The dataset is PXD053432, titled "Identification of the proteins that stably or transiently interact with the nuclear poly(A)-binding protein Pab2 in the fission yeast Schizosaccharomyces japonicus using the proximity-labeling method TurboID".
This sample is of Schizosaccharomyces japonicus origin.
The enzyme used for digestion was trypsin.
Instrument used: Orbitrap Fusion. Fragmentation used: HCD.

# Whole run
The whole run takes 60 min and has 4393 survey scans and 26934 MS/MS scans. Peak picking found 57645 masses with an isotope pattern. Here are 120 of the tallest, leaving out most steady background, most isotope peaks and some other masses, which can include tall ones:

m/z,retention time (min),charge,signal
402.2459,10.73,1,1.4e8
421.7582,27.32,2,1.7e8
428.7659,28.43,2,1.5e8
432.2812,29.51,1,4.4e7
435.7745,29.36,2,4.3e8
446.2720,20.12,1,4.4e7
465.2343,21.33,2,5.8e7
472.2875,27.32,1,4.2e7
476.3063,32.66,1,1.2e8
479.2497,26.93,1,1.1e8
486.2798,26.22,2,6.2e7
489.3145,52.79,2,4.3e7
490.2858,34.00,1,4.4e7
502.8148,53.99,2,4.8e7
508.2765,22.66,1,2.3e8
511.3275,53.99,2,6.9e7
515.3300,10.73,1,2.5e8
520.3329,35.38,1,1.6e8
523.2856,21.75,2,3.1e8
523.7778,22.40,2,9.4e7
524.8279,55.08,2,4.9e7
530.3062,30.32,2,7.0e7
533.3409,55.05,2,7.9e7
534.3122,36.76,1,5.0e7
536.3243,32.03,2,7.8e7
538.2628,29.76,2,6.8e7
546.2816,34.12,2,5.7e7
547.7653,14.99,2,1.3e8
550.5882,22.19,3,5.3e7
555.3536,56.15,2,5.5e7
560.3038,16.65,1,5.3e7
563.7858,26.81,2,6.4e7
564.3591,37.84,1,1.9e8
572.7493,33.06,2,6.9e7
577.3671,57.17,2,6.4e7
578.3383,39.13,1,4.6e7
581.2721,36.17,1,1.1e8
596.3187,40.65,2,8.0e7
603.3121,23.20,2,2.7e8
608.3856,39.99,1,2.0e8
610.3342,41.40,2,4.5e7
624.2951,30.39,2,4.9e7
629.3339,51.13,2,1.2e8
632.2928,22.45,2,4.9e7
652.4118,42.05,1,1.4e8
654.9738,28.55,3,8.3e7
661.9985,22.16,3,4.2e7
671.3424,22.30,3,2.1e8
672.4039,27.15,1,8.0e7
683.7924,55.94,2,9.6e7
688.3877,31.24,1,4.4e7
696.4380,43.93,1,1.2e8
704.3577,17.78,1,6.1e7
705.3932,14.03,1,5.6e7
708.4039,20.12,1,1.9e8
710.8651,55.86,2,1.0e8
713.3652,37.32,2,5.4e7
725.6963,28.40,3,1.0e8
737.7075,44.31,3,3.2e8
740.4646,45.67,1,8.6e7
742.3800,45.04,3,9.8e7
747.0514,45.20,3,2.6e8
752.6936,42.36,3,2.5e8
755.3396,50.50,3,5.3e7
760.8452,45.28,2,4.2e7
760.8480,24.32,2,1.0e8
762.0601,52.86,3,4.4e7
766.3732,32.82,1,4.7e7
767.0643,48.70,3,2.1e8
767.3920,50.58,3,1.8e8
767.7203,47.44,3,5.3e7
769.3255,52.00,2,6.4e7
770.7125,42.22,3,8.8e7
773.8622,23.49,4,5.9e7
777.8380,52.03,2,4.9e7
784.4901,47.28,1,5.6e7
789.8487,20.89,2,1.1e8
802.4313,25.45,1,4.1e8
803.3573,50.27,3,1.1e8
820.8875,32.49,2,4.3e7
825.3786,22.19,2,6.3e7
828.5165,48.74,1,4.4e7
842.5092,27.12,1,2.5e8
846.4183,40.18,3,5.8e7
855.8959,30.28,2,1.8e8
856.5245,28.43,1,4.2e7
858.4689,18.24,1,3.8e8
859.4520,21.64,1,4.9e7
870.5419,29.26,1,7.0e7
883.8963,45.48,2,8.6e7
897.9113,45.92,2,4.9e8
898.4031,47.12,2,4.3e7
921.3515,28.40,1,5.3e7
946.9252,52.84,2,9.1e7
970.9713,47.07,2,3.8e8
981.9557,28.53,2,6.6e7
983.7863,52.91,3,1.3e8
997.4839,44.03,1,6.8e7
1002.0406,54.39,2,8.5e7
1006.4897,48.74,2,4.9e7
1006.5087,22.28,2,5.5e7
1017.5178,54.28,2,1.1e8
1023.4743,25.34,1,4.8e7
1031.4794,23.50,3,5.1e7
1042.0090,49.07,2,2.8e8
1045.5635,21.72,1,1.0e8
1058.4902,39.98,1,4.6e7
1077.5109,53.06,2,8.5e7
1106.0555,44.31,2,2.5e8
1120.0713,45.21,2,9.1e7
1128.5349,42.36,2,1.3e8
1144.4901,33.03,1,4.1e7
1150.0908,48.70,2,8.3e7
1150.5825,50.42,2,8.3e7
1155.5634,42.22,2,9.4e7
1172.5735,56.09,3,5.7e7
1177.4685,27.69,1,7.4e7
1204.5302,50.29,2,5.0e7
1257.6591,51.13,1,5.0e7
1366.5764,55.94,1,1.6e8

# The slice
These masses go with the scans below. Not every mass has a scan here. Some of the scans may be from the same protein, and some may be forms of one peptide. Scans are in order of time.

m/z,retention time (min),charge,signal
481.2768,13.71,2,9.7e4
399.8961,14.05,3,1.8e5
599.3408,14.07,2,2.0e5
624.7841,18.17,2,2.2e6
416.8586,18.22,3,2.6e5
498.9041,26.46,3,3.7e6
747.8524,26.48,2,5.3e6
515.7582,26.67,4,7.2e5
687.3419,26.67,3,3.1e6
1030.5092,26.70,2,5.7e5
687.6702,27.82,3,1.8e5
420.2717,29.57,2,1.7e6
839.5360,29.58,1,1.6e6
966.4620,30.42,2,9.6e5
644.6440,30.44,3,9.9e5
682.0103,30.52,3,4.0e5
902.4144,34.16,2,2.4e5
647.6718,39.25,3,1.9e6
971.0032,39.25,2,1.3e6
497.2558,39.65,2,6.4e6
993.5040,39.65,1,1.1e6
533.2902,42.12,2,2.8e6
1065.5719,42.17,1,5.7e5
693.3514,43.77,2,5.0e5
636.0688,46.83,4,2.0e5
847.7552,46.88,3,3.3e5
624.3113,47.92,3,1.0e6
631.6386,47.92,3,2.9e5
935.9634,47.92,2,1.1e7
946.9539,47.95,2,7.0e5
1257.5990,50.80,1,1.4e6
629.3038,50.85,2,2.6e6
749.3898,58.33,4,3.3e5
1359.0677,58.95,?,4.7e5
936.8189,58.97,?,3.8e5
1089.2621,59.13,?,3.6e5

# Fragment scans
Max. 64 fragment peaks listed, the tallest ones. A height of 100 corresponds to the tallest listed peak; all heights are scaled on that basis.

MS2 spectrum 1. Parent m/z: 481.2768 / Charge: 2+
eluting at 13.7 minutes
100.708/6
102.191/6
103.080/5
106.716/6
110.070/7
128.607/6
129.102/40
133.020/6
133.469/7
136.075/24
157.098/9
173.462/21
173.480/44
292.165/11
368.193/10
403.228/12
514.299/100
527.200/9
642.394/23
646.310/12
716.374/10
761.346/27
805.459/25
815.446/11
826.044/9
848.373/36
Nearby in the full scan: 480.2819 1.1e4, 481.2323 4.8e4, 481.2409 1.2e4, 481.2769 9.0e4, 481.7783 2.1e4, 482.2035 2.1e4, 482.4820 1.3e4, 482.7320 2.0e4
Annotated peaks: a2 (129.10), Y immonium (136.08), b2 (157.10), a3 (292.17), int PGNV (368.19), y7++ (403.23), y5 (514.30), y6 (642.39), b7 (716.37), y7 (805.46), b8 (815.45)
Putative peptide: GVYKPGNVK
Probability: 99%

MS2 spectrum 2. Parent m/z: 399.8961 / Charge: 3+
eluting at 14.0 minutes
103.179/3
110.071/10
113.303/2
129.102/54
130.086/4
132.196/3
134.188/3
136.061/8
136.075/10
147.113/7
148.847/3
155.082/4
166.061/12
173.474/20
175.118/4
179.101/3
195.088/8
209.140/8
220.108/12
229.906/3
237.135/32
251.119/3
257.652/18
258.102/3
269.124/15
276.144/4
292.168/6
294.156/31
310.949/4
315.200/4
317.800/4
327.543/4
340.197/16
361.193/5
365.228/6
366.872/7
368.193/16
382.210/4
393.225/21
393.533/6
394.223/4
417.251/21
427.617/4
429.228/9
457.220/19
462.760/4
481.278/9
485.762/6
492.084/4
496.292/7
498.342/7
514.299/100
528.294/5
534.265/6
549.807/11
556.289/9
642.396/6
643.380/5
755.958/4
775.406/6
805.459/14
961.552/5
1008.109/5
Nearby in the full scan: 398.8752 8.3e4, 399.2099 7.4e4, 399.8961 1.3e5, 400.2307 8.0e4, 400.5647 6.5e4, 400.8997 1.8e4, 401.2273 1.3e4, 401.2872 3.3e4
Compared with scan 1, the neutral mass is about 236.13 Da heavier. Recurring here: that scan's y5, y6 and y7. Moved by the same mass: that scan's b2 to 393.23 (b4 here).
Annotated peaks: H immonium (110.07), y1-H2O (129.10), y1-NH3 (130.09), Y immonium (136.08), y1 (147.11), int PG (155.08), int HG (195.09), a2 (209.14), b2 (237.14), y5++ (257.65), int PGN (269.12), b3-H2O (276.14), int YK (292.17), b3 (294.16), a4 (365.23), y10+++ (366.87), int PGNV (368.19), b4 (393.23), precursor-NH3+++ (394.22), y4 (417.25), int HGVY (457.22), y9++ (481.28), y5 (514.30), a5 (528.29), y10++ (549.81), b5 (556.29), y6 (642.40), y7 (805.46), y9 (961.55)
Putative peptide: VHGVYKPGNVK
Probability: 99%

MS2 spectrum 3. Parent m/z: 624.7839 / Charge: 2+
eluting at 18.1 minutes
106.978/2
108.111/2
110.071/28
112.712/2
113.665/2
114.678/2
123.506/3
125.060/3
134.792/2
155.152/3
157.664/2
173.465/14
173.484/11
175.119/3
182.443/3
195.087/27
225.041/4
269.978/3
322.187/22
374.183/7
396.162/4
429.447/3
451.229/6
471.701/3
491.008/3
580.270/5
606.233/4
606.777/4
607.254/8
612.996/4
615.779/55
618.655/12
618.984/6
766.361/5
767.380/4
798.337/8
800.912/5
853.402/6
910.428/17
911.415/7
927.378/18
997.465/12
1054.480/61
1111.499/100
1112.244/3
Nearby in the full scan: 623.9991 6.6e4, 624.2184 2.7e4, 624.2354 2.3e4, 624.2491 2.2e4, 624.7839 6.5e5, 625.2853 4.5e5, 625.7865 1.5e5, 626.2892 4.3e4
Annotated peaks: H immonium (110.07), y1 (175.12), b2 (195.09), y2 (322.19), b5 (396.16), y3 (451.23), y4 (580.27), precursor-H2O++ (615.78), b9 (798.34), y7 (853.40), y8 (910.43), b10 (927.38), y9 (997.47), y10 (1054.48), y11 (1111.50)
Putative peptide: HGGSGSSVEEFR
Probability: 99%

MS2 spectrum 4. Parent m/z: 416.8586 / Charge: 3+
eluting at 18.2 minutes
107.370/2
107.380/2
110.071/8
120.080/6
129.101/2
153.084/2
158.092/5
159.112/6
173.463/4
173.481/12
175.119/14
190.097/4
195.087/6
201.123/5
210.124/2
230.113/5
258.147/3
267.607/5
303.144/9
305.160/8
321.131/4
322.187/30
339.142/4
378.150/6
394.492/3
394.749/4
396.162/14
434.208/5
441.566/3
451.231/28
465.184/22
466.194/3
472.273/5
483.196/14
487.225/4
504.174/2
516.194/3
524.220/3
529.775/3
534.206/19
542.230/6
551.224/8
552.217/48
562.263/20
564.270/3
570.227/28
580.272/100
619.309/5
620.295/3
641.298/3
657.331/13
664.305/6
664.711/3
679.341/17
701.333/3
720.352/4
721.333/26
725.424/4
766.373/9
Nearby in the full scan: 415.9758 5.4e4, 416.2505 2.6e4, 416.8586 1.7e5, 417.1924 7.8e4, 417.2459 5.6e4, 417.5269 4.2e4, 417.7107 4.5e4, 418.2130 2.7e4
Same neutral mass as scan 3, at another charge and at about the same time. Recurring here: that scan's b2, b5, y1, y2, y3 and y4.
Annotated peaks: H immonium (110.07), F immonium (120.08), y2-NH3++ (153.08), y1-NH3 (158.09), y1 (175.12), b2 (195.09), y2-NH3 (305.16), b4-H2O (321.13), y2 (322.19), b4 (339.14), b5-H2O (378.15), b5 (396.16), y3-NH3 (434.21), y3 (451.23), b6-H2O (465.18), b6 (483.20), a7 (542.23), b7-H2O (552.22), y4-H2O (562.26), b7 (570.23), y4 (580.27), y5 (679.34), y6 (766.37)
Putative peptide: HGGSGSSVEEFR
Probability: 99%

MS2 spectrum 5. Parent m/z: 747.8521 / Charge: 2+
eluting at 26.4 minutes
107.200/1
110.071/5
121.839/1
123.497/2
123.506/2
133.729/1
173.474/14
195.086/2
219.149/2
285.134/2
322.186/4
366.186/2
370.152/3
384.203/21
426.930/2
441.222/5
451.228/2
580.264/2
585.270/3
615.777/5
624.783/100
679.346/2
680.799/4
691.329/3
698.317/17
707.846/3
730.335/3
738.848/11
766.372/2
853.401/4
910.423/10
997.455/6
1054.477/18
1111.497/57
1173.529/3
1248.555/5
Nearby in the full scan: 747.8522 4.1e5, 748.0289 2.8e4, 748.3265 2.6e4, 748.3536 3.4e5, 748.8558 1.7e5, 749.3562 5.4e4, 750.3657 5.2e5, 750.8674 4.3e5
Relative to scan 4, the neutral mass is about 246.14 Da heavier. Recurring here: scan 4's y2, y3, y4 and y6. Moved by the same mass: scan 4's b2 to 441.22 (b4 here), b4 to 585.27 (b6 here).
Annotated peaks: H immonium (110.07), int HG (195.09), a2 (219.15), int FH (285.13), y2 (322.19), b3 (384.20), b4 (441.22), y3 (451.23), y4 (580.26), b6 (585.27), y12-H2O++ (615.78), y12++ (624.78), y13++ (698.32), precursor-H2O++ (738.85), y6 (766.37), y7 (853.40), y8 (910.42), y9 (997.46), y10 (1054.48), y11 (1111.50), y12 (1248.56)
Putative peptide: VFHGGSGSSVEEFR
Probability: 99%

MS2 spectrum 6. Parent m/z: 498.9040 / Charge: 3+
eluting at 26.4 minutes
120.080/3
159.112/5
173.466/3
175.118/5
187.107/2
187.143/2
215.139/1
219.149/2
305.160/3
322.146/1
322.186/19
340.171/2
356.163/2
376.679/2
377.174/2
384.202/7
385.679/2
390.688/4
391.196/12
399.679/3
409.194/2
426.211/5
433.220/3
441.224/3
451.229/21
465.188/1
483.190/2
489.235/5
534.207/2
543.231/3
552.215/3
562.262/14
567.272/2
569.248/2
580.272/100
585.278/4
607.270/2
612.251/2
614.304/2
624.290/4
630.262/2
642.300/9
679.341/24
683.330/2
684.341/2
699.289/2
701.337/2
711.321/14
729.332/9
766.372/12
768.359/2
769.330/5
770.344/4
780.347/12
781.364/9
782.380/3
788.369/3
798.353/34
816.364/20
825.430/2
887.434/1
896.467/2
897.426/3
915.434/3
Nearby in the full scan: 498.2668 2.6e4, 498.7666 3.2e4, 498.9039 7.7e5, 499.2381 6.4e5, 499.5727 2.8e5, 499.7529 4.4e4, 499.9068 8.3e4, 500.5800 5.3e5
The same neutral mass as scan 5, in a different charge state and at about the same time. Shared peaks include that scan's b3, b4, b6, y2, y3, y4 and y6.
Annotated peaks: F immonium (120.08), int SV-CO (159.11), y1 (175.12), int SV (187.11), a2 (219.15), y2-NH3 (305.16), y2 (322.19), y5++ (340.17), b8-H2O++ (356.16), b3 (384.20), b9-H2O++ (399.68), y3-H2O (433.22), b4 (441.22), y3 (451.23), y4-H2O (562.26), b6-H2O (567.27), y4 (580.27), b6 (585.28), a7 (614.30), b7-H2O (624.29), b7 (642.30), y5 (679.34), a8 (701.34), b8-H2O (711.32), b8 (729.33), y6 (766.37), a9 (788.37), b9-H2O (798.35), b9 (816.36), a10 (887.43), b10-H2O (897.43), b10 (915.43)
Putative peptide: VFHGGSGSSVEEFR
Probability: 99%

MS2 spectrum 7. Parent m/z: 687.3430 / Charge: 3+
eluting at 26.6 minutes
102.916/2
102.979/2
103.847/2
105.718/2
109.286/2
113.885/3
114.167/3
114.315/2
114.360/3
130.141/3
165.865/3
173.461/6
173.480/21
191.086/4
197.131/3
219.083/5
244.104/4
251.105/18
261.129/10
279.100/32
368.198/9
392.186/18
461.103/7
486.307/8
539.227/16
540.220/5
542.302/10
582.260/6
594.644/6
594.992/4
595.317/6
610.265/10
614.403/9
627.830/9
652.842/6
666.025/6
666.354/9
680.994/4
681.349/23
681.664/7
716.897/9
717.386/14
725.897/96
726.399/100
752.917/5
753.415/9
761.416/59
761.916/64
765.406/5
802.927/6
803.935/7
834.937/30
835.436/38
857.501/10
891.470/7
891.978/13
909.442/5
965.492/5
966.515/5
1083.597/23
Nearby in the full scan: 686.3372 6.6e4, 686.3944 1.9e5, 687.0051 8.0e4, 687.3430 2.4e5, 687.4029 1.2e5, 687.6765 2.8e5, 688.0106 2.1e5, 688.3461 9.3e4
Annotated peaks: int M[Oxidation]A-CO (191.09), int PV (197.13), int M[Oxidation]A (219.08), a2 (251.11), int LM[Oxidation] (261.13), b2 (279.10), int PVGN (368.20), b3 (392.19), y4 (486.31), b4 (539.23), y10++ (542.30), b5 (610.27), y5 (614.40), y12++ (627.83), precursor-H2O+++ (681.35), precursor-NH3+++ (681.66), y14-H2O++ (716.90), y14-NH3++ (717.39), y14++ (725.90), y14++ 13C (726.40), y15-NH3++ (752.92), y15-NH3++ 13C (753.42), y15++ (761.42), y15++ 13C (761.92), y16++ (834.94), y16++ 13C (835.44), y8 (857.50), y17++ (891.47), y17++ 13C (891.98), y10 (1083.60)
Putative peptide: DYLM[Oxidation]APVGNPEGADKPNKK
Probability: 99%

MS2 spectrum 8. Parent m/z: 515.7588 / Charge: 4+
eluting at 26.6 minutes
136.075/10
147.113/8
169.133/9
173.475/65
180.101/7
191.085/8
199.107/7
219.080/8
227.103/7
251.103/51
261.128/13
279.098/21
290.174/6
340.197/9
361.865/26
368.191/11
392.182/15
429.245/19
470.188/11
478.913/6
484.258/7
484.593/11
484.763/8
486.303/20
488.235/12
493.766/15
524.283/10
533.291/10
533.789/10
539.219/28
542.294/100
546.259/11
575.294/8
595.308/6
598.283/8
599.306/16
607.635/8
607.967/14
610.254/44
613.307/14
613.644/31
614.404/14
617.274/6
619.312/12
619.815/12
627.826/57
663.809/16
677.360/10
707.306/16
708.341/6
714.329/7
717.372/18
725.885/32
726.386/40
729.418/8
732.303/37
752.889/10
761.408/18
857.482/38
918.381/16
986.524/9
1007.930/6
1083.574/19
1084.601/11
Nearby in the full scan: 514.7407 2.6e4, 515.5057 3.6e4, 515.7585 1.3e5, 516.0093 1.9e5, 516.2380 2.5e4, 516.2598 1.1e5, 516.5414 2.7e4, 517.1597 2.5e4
The same neutral mass as scan 7, at another charge and at about the same time. Recurring here: that scan's y4, y5, y8, y10, y10++, y12++, y14++ and y15++.
Annotated peaks: Y immonium (136.08), y1 (147.11), int M[Oxidation]A-CO (191.09), int PE-CO (199.11), int M[Oxidation]A (219.08), int PE (227.10), a2 (251.10), int LM[Oxidation] (261.13), b2 (279.10), int KPN (340.20), y10+++ (361.87), int PVGN (368.19), b3 (392.18), y8++ (429.25), int PEGAD (470.19), y14+++ (484.26), y14+++ 13C (484.59), y9-H2O++ (484.76), y4 (486.30), y9++ (493.77), y10-H2O++ (533.29), y10-H2O++ 13C (533.79), b4 (539.22), y10++ (542.29), b5-CH4SO (546.26), int PEGADK (598.28), b5 (610.25), y5 (614.40), y12-NH3++ (619.31), y12-NH3++ 13C (619.82), y12++ (627.83), y13++ (677.36), b6 (707.31), y14-NH3++ (717.37), y14++ (725.89), y14++ 13C (726.39), y6 (729.42), y15-NH3++ (752.89), y15++ (761.41), y8 (857.48), y9 (986.52), y10 (1083.57)
Putative peptide: DYLM[Oxidation]APVGNPEGADKPNKK
Probability: 99%

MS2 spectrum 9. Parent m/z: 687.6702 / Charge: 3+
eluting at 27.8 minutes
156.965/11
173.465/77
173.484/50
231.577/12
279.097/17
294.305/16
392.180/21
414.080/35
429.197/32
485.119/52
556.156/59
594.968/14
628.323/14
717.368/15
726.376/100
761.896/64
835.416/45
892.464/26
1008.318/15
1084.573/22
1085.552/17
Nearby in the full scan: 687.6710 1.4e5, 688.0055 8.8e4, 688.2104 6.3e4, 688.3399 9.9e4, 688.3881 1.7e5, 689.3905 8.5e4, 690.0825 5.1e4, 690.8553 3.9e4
Compared with scan 7, the neutral mass is about 0.98 Da heavier. Shared peaks include that scan's b2 and b3. Moved by the same mass, divided by the ion's charge: scan 7's y10 to 1084.57, y12++ to 628.32, y14++ to 726.38, y15++ to 761.90, y16++ to 835.42.
Annotated peaks: b2 (279.10), b3 (392.18), y12++ (628.32), y14-H2O++ (717.37), y14++ (726.38), y15++ (761.90), y16++ (835.42), y10 (1084.57)
Putative peptide: DYLM[Oxidation]APVGNPEGADKPN[Deamidated]KK
Probability: 60%
Lower-ranked matches: DYLM[Oxidation]APVGN[Deamidated]PEGADKPNKK (confidence 5%)
The site of the modification is ambiguous.

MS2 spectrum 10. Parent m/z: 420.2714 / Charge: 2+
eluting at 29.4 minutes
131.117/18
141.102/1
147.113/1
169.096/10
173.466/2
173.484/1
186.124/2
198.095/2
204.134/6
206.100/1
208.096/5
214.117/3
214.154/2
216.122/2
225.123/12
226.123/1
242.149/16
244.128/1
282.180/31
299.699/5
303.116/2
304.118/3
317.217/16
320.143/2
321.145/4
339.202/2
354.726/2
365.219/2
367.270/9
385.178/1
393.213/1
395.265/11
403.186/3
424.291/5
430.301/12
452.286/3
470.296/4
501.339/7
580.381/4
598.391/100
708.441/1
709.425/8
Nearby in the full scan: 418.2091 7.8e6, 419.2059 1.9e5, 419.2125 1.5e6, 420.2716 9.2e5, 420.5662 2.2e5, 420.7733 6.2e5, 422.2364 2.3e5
Annotated peaks: int PA-CO (141.10), y1 (147.11), int PA (169.10), y2-H2O (186.12), y2 (204.13), a2 (214.15), b2-NH3 (225.12), b2 (242.15), int PAL (282.18), y6++ (299.70), y3 (317.22), b3 (339.20), b4-NH3 (393.21), int PALL (395.27), y4 (430.30), int PALLG (452.29), y5 (501.34), y6 (598.39), y7-NH3 (709.43)
Putative peptide: LQPALLGK
Probability: 99%

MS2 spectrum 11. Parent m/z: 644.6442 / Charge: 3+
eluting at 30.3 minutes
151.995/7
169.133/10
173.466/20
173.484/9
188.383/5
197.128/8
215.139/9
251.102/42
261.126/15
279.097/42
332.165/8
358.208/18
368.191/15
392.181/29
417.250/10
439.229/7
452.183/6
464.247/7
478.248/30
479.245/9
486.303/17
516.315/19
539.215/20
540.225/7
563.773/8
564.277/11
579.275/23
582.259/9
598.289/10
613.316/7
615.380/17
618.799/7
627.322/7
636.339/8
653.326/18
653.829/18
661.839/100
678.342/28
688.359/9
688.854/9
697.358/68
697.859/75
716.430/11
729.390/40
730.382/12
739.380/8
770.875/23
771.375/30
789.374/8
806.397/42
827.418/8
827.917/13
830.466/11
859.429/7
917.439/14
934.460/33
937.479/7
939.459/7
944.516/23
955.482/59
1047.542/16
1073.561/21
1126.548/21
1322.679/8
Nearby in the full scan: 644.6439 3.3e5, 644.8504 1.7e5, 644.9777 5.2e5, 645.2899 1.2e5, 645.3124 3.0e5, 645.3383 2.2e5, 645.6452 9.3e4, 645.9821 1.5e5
Compared with scan 8, the neutral mass is about 128.10 Da lighter. The peaks in common include that scan's b2, b3 and b4. Moved by the same mass, divided by the ion's charge: that scan's y4 to 358.21 (y3 here), y5 to 486.30 (y4 here), y8 to 729.39 (y7 here), y10 to 955.48 (y9 here), y10++ to 478.25 (y9++ here).
Annotated peaks: int PV-CO (169.13), int PV (197.13), a2 (251.10), int LM[Oxidation] (261.13), b2 (279.10), int LM[Oxidation]A (332.17), y3 (358.21), int PVGN (368.19), b3 (392.18), y9++ (478.25), y4 (486.30), b4 (539.22), y11++ (563.77), y11++ 13C (564.28), y12++ (613.32), y13-NH3++ (653.33), y13-NH3++ 13C (653.83), y13++ (661.84), y14-H2O++ (688.36), y14-NH3++ (688.85), y14++ (697.36), y14++ 13C (697.86), y7 (729.39), y15++ (770.88), y15++ 13C (771.38), y16++ (827.42), y16++ 13C (827.92), y9-H2O (937.48), y9 (955.48), y11 (1126.55), y13 (1322.68)
Putative peptide: DYLM[Oxidation]APVGNPEGADKPNK
Probability: 99%

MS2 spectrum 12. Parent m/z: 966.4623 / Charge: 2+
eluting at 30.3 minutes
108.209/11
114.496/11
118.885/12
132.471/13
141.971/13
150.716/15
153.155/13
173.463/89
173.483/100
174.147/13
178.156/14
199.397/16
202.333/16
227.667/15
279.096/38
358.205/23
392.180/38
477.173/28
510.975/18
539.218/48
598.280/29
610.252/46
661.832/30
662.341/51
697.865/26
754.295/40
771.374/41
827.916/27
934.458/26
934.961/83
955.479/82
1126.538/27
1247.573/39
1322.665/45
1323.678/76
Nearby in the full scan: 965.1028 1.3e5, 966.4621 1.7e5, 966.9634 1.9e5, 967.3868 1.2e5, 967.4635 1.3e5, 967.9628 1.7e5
Same neutral mass as scan 11, in a different charge state and at about the same time. Shared peaks include scan 11's b2, b3, b4, y3, y9, y11, y13 and y13++.
Annotated peaks: b2 (279.10), y3 (358.21), b3 (392.18), b4 (539.22), int PEGADK (598.28), b5 (610.25), y13++ (661.83), precursor-CH4SO++ (934.46), y9 (955.48), y11 (1126.54), y13 (1322.67)
Putative peptide: DYLM[Oxidation]APVGNPEGADKPNK
Probability: 90%

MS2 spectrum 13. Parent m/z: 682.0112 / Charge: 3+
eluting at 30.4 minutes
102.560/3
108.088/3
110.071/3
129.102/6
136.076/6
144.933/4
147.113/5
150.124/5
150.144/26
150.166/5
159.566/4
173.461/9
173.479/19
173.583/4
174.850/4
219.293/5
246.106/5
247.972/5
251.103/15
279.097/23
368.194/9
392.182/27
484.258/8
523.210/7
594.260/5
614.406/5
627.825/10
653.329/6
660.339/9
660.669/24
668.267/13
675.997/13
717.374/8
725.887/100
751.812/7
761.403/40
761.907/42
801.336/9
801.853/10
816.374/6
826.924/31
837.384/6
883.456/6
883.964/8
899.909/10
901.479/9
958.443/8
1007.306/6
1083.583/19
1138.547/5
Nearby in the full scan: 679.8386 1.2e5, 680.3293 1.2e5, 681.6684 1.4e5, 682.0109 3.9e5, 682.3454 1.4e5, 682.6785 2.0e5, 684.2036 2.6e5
Compared with scan 8, the neutral mass is about 15.99 Da lighter. Recurring here: scan 8's b2, b3, y1, y10, y12++, y14++ and y15++. Shifted by that mass: that scan's b5 to 594.26.
Annotated peaks: y1-H2O (129.10), Y immonium (136.08), y1 (147.11), a2 (251.10), b2 (279.10), int PVGN (368.19), b3 (392.18), b5 (594.26), y12++ (627.83), y14-NH3++ (717.37), y14++ (725.89), y15++ (761.40), y15++ 13C (761.91), y16++ (826.92), y10 (1083.58)
Putative peptide: DYLMAPVGNPEGADKPNKK
Probability: 90%

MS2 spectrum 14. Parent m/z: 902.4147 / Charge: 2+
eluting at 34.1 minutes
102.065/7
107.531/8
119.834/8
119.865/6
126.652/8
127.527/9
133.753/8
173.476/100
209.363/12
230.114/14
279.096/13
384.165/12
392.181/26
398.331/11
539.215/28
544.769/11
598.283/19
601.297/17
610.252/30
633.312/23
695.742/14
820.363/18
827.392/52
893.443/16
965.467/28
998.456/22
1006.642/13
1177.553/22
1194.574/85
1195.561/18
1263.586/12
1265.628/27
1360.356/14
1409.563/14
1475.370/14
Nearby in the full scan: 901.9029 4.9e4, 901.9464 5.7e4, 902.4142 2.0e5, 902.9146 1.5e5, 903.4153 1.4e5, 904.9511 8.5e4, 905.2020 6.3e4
Compared with scan 12, the neutral mass is about 128.10 Da lighter. The peaks in common include scan 12's b2, b3, b4 and b5. Shifted by that mass: scan 12's y3 to 230.11 (y2 here), y9 to 827.39 (y8 here), y11 to 998.46 (y10 here), y13 to 1194.57 (y12 here).
Annotated peaks: y2 (230.11), b2 (279.10), b3 (392.18), b4 (539.22), int PEGADK (598.28), y6 (601.30), b5 (610.25), y13++ (633.31), y8 (827.39), y10 (998.46), y12-NH3 (1177.55), y12 (1194.57), y13 (1265.63)
Putative peptide: DYLM[Oxidation]APVGNPEGADKPN
Probability: 99%

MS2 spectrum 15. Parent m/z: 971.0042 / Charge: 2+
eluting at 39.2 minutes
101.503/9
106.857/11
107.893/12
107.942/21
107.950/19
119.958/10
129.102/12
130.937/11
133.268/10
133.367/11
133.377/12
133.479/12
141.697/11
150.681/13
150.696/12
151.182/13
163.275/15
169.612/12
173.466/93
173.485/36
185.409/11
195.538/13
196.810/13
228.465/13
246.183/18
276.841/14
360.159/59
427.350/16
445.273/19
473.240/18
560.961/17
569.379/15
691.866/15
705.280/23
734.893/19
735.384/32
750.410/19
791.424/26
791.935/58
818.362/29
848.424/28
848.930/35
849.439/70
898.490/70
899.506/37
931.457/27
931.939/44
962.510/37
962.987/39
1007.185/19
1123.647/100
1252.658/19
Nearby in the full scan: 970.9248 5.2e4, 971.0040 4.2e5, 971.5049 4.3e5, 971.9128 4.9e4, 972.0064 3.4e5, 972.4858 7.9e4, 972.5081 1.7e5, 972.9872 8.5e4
Annotated peaks: y1-H2O (129.10), y2 (246.18), b3 (360.16), y4 (445.27), b4 (473.24), y13++ (734.89), y14++ (791.42), b7 (818.36), b15++ (848.42), y15++ (848.93), y15++ 13C (849.44), y8 (898.49), y10 (1123.65)
Putative peptide: MLDLSEEPKPENIAQVK
Probability: 90%

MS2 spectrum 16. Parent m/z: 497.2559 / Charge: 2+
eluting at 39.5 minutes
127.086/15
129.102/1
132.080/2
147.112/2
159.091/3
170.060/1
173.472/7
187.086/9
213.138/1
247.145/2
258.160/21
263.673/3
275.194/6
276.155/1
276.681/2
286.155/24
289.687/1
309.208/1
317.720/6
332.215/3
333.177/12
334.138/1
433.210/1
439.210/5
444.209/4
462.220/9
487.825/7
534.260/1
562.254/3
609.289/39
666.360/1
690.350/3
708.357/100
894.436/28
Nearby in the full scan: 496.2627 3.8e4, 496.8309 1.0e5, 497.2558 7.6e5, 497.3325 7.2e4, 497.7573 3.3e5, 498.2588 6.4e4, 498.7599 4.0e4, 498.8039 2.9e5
Annotated peaks: y1-H2O (129.10), y1 (147.11), W immonium (159.09), int VF (247.15), a2 (258.16), y2 (276.16), b2 (286.16), y3 (333.18), int FEG (334.14), int VFEG (433.21), y7-NH3++ (439.21), y4-H2O (444.21), y4 (462.22), y5 (609.29), y6-H2O (690.35), y6 (708.36), y7 (894.44)
Putative peptide: VWVFEGEK
Probability: 99%

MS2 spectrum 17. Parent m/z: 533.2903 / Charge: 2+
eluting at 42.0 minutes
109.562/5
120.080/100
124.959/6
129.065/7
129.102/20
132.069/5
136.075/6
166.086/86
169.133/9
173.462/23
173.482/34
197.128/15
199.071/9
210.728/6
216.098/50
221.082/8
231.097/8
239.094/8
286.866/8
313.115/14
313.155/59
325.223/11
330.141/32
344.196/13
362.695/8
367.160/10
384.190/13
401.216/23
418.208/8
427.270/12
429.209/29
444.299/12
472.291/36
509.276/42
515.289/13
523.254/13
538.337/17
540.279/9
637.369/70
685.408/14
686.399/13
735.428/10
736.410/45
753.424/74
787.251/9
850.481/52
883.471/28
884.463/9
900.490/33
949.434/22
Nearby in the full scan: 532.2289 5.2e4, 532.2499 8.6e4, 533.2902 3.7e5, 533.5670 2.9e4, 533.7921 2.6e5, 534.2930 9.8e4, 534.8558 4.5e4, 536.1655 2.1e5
Annotated peaks: F immonium (120.08), y1 (166.09), int PV-CO (169.13), int PV (197.13), b2-NH3 (199.07), b2 (216.10), b3-NH3 (313.12), y2 (313.16), int VKP (325.22), b3 (330.14), int PVF (344.20), a4 (401.22), b4 (429.21), int KPVF (472.29), y4 (509.28), b5-NH3 (540.28), y5 (637.37), b7 (753.42), y7 (850.48), b8-NH3 (883.47), b8 (900.49)
Putative peptide: TNNVKPVFF
Probability: 99%

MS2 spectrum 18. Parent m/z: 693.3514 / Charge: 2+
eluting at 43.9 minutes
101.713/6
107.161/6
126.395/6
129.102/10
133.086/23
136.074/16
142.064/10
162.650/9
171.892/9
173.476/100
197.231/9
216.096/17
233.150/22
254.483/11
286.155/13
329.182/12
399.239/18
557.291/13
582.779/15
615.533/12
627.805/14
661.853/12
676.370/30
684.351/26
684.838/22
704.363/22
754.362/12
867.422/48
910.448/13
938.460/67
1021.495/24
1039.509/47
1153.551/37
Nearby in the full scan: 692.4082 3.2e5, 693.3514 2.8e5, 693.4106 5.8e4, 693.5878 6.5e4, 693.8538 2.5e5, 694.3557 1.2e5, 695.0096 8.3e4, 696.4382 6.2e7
Annotated peaks: Y immonium (136.07), int TN (216.10), y2 (233.15), y3-H2O (329.18), b5 (557.29), b11++ (627.81), a6 (676.37), precursor-H2O++ (684.35), precursor-NH3++ (684.84), b6 (704.36), b7 (867.42), b8 (938.46), b9-H2O (1021.50), b9 (1039.51), b10 (1153.55)
Putative peptide: KALEDFYATNTL
Probability: 99%

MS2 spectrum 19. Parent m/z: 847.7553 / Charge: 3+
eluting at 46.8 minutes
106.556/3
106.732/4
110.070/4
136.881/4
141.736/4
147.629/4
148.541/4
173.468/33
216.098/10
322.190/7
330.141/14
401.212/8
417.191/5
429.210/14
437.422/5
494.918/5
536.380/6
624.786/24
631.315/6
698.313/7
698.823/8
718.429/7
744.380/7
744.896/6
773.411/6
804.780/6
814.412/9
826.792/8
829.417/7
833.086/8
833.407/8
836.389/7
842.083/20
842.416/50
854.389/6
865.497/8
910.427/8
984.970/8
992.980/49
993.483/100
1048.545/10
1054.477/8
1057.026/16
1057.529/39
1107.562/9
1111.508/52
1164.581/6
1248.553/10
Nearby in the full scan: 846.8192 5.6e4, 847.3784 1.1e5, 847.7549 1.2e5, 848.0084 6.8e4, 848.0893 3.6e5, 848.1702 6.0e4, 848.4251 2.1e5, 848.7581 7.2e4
Relative to scan 5, this peptide measures about 1046.55 Da heavier. The peaks in common include that scan's y2, y8, y10, y11, y12, y12++ and y13++.
Annotated peaks: H immonium (110.07), b2 (216.10), y2 (322.19), b3 (330.14), a4 (401.21), b4 (429.21), y12++ (624.79), y13++ (698.31), y7-NH3 (836.39), precursor-NH3+++ (842.08), precursor-NH3+++ 13C (842.42), y8 (910.43), y18++ (992.98), y18++ 13C (993.48), y10 (1054.48), y19++ (1057.03), y19++ 13C (1057.53), y11 (1111.51), y12 (1248.55)
Putative peptide: TNNVKPVFFVFHGGSGSSVEEFR
Probability: 90%

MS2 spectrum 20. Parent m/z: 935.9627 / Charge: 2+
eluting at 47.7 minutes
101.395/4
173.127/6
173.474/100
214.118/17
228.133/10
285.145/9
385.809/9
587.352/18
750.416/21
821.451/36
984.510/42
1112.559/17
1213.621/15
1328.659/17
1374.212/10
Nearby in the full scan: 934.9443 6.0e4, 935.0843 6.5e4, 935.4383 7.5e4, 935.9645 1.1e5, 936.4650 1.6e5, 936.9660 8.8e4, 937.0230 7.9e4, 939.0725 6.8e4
Annotated peaks: b2 (214.12), int NL (228.13), y5 (587.35), y6 (750.42), y7 (821.45), y8 (984.51), y9 (1112.56), y10 (1213.62), y11 (1328.66)
Putative peptide: VNLDTDTQYAYLEGIR
Probability: 99%

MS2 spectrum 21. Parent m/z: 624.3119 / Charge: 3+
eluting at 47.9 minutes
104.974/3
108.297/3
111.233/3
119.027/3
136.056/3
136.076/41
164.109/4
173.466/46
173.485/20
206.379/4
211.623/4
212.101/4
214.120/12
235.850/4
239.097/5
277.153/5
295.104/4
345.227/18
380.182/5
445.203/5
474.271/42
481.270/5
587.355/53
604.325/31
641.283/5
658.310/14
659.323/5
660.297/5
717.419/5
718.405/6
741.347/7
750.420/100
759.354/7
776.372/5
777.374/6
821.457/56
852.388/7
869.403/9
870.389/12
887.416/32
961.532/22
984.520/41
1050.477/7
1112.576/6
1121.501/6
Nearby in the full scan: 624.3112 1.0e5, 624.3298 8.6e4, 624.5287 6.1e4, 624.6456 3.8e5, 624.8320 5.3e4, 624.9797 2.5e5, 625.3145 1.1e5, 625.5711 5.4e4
Same neutral mass as scan 20, at another charge and at about the same time. Shared peaks include that scan's b2, y5, y6, y7, y8 and y9.
Annotated peaks: Y immonium (136.08), b2 (214.12), y3 (345.23), y4 (474.27), y5 (587.36), b6-NH3 (641.28), b6 (658.31), b7-H2O (741.35), y6 (750.42), b7 (759.35), y7 (821.46), b8-H2O (869.40), b8-NH3 (870.39), b8 (887.42), y8 (984.52), b9 (1050.48), y9 (1112.58)
Putative peptide: VNLDTDTQYAYLEGIR
Probability: 99%

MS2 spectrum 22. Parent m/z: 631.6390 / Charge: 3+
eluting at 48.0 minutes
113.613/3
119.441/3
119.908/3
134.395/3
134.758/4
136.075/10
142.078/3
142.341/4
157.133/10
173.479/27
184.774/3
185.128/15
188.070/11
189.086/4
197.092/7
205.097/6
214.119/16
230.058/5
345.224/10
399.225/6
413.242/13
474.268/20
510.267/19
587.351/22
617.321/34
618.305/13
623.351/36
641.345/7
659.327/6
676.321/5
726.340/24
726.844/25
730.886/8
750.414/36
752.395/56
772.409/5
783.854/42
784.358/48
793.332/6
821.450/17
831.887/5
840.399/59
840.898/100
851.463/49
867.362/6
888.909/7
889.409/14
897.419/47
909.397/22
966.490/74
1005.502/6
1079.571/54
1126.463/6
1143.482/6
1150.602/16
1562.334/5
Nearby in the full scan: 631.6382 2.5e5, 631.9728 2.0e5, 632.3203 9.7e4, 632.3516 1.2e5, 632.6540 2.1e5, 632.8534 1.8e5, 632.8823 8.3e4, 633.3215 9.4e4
Relative to scan 21, the neutral mass is about 21.98 Da heavier. Shared peaks include scan 21's b2, y3, y4, y5, y6 and y7. Moved by the same mass: scan 21's b8 to 909.40.
Annotated peaks: Y immonium (136.08), b2-NH3 (197.09), b2 (214.12), y3 (345.22), int LEGI (413.24), y4 (474.27), y5 (587.35), y12++ (726.34), y12++ 13C (726.84), y6 (750.41), y13++ (783.85), y13++ 13C (784.36), y7 (821.45), y14-NH3++ (831.89), y14++ (840.40), y14++ 13C (840.90), y15-NH3++ (888.91), y15-NH3++ 13C (889.41), y15++ (897.42), b8 (909.40), b10-NH3 (1126.46), b10 (1143.48)
Putative peptide: VNLDTDTQYAYLEGIR with a sodium ion in place of a proton (+21.982 Da) (unlocalised)
Probability: 90%

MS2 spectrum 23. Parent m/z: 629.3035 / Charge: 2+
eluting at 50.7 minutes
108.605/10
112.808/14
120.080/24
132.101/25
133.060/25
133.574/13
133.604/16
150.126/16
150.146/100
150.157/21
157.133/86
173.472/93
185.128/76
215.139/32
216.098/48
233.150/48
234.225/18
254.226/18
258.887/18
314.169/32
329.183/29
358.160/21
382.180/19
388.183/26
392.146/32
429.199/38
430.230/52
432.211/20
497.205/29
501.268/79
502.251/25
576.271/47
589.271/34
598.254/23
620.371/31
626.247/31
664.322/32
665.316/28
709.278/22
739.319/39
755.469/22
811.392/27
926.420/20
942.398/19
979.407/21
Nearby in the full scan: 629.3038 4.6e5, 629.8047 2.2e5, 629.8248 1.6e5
Compared with scan 18, this peptide measures about 128.10 Da lighter. Recurring here: scan 18's y2. Shifted by that mass: that scan's b5 to 429.20 (b4 here), b6 to 576.27 (b5 here), b7 to 739.32 (b6 here).
Annotated peaks: F immonium (120.08), y1 (132.10), a2 (157.13), b2 (185.13), y2-H2O (215.14), int TN (216.10), y2 (233.15), b3 (314.17), y3-H2O (329.18), int LED (358.16), int ATNT (388.18), int EDF (392.15), b4 (429.20), y4-H2O (430.23), int DFYA (497.21), y5-H2O (501.27), y5-NH3 (502.25), b5 (576.27), y6-H2O (664.32), y6-NH3 (665.32), b6 (739.32), y7-H2O (811.39), y8-H2O (926.42)
Putative peptide: ALEDFYATNTL
Probability: 99%

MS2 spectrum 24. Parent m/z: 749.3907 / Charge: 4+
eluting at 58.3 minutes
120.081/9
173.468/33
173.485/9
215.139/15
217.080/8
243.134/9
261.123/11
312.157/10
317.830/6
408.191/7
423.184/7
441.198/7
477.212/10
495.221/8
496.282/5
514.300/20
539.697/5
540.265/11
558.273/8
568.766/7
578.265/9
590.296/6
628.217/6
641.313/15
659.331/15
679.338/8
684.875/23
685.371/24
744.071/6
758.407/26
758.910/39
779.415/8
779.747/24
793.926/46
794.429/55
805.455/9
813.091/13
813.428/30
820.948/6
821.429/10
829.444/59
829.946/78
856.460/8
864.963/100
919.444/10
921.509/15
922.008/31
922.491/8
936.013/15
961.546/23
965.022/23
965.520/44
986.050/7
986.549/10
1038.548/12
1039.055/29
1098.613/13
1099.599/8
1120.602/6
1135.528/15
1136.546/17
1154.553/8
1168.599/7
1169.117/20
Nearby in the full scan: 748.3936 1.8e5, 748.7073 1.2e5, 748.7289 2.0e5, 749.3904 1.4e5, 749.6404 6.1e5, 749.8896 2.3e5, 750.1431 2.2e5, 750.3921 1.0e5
Compared with scan 2, the neutral mass is about 1796.87 Da heavier. The peaks in common include that scan's y5, y7 and y9.
Annotated peaks: F immonium (120.08), a2 (215.14), int SE (217.08), b2 (243.13), int PY (261.12), b3-H2O (312.16), int PYF (408.19), b4-H2O (441.20), int PYFS (495.22), y5 (514.30), b5-H2O (540.27), b5 (558.27), b6-H2O (641.31), b6 (659.33), y13++ (684.88), y13++ 13C (685.37), y14++ (758.41), y14++ 13C (758.91), y22+++ (779.42), y15++ (793.93), y15++ 13C (794.43), y7 (805.46), y23+++ (813.09), y23+++ 13C (813.43), y16++ (829.44), y16++ 13C (829.95), y17-NH3++ (856.46), y17++ (864.96), b8 (919.44), y18++ (921.51), y18++ 13C (922.01), y9 (961.55), y19++ (965.02), y19++ 13C (965.52), y20++ (1038.55), y10 (1098.61), b10-H2O (1135.53), y22++ (1168.60)
Putative peptide: ELSEVTPYFSIAAAFGNVHGVYKPGNVK
Probability: 99%

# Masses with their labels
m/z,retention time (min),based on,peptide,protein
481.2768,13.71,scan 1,GVYKPGNVK,Fructose-bisphosphate aldolase (B6K0B6)
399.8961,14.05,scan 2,VHGVYKPGNVK,Fructose-bisphosphate aldolase (B6K0B6)
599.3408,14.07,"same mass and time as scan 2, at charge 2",VHGVYKPGNVK,Fructose-bisphosphate aldolase (B6K0B6)
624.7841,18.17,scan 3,HGGSGSSVEEFR,Fructose-bisphosphate aldolase (B6K0B6)
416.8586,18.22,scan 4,HGGSGSSVEEFR,Fructose-bisphosphate aldolase (B6K0B6)
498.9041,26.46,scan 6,VFHGGSGSSVEEFR,Fructose-bisphosphate aldolase (B6K0B6)
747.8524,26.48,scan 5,VFHGGSGSSVEEFR,Fructose-bisphosphate aldolase (B6K0B6)
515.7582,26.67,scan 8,DYLM[Oxidation]APVGNPEGADKPNKK,Fructose-bisphosphate aldolase (B6K0B6)
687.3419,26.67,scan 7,DYLM[Oxidation]APVGNPEGADKPNKK,Fructose-bisphosphate aldolase (B6K0B6)
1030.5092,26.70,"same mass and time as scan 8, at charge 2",DYLM[Oxidation]APVGNPEGADKPNKK,Fructose-bisphosphate aldolase (B6K0B6)
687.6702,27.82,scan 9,DYLM[Oxidation]APVGNPEGADKPN[Deamidated]KK (uncertain),"Fructose-bisphosphate aldolase (B6K0B6), if the peptide is right"
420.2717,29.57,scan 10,LQPALLGK,Fructose-bisphosphate aldolase (B6K0B6)
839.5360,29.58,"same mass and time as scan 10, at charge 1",LQPALLGK,Fructose-bisphosphate aldolase (B6K0B6)
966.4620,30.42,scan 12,DYLM[Oxidation]APVGNPEGADKPNK,Fructose-bisphosphate aldolase (B6K0B6)
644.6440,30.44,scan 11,DYLM[Oxidation]APVGNPEGADKPNK,Fructose-bisphosphate aldolase (B6K0B6)
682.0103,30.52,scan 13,DYLMAPVGNPEGADKPNKK,Fructose-bisphosphate aldolase (B6K0B6)
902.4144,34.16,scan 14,DYLM[Oxidation]APVGNPEGADKPN,Fructose-bisphosphate aldolase (B6K0B6)
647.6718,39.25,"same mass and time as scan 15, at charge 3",MLDLSEEPKPENIAQVK,Fructose-bisphosphate aldolase (B6K0B6)
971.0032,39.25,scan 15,MLDLSEEPKPENIAQVK,Fructose-bisphosphate aldolase (B6K0B6)
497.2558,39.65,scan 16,VWVFEGEK,Fructose-bisphosphate aldolase (B6K0B6)
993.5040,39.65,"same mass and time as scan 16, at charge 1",VWVFEGEK,Fructose-bisphosphate aldolase (B6K0B6)
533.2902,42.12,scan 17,TNNVKPVFF,Fructose-bisphosphate aldolase (B6K0B6)
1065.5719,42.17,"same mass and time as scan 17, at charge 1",TNNVKPVFF,Fructose-bisphosphate aldolase (B6K0B6)
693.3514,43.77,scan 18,KALEDFYATNTL,Fructose-bisphosphate aldolase (B6K0B6)
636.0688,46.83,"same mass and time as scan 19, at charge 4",TNNVKPVFFVFHGGSGSSVEEFR,Fructose-bisphosphate aldolase (B6K0B6)
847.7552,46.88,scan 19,TNNVKPVFFVFHGGSGSSVEEFR,Fructose-bisphosphate aldolase (B6K0B6)
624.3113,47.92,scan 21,VNLDTDTQYAYLEGIR,Fructose-bisphosphate aldolase (B6K0B6)
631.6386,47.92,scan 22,VNLDTDTQYAYLEGIR + a sodium ion in place of a proton (+21.982 Da) (site open),Fructose-bisphosphate aldolase (B6K0B6)
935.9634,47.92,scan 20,VNLDTDTQYAYLEGIR,Fructose-bisphosphate aldolase (B6K0B6)
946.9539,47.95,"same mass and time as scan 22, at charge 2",VNLDTDTQYAYLEGIR + a sodium ion in place of a proton (+21.982 Da) (site open),Fructose-bisphosphate aldolase (B6K0B6)
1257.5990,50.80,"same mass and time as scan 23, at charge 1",ALEDFYATNTL,Fructose-bisphosphate aldolase (B6K0B6)
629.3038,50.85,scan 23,ALEDFYATNTL,Fructose-bisphosphate aldolase (B6K0B6)
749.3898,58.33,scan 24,ELSEVTPYFSIAAAFGNVHGVYKPGNVK,Fructose-bisphosphate aldolase (B6K0B6)
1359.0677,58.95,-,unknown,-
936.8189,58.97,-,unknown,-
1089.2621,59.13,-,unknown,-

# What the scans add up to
- Scans 1, 2, 3, 4, 5, 6, 7, 8, 10, 11, 12, 13, 14, 15, 16, 17, 18, 19, 20, 21, 22, 23 and 24: 16 peptides of Fructose-bisphosphate aldolase (SJAG_01310, B6K0B6). These scans cover residues 141-157, 207-242, 253-275, 285-300, 308-326, 332-339 and 347-358 of its 358 residues. Scan 9 may belong here too.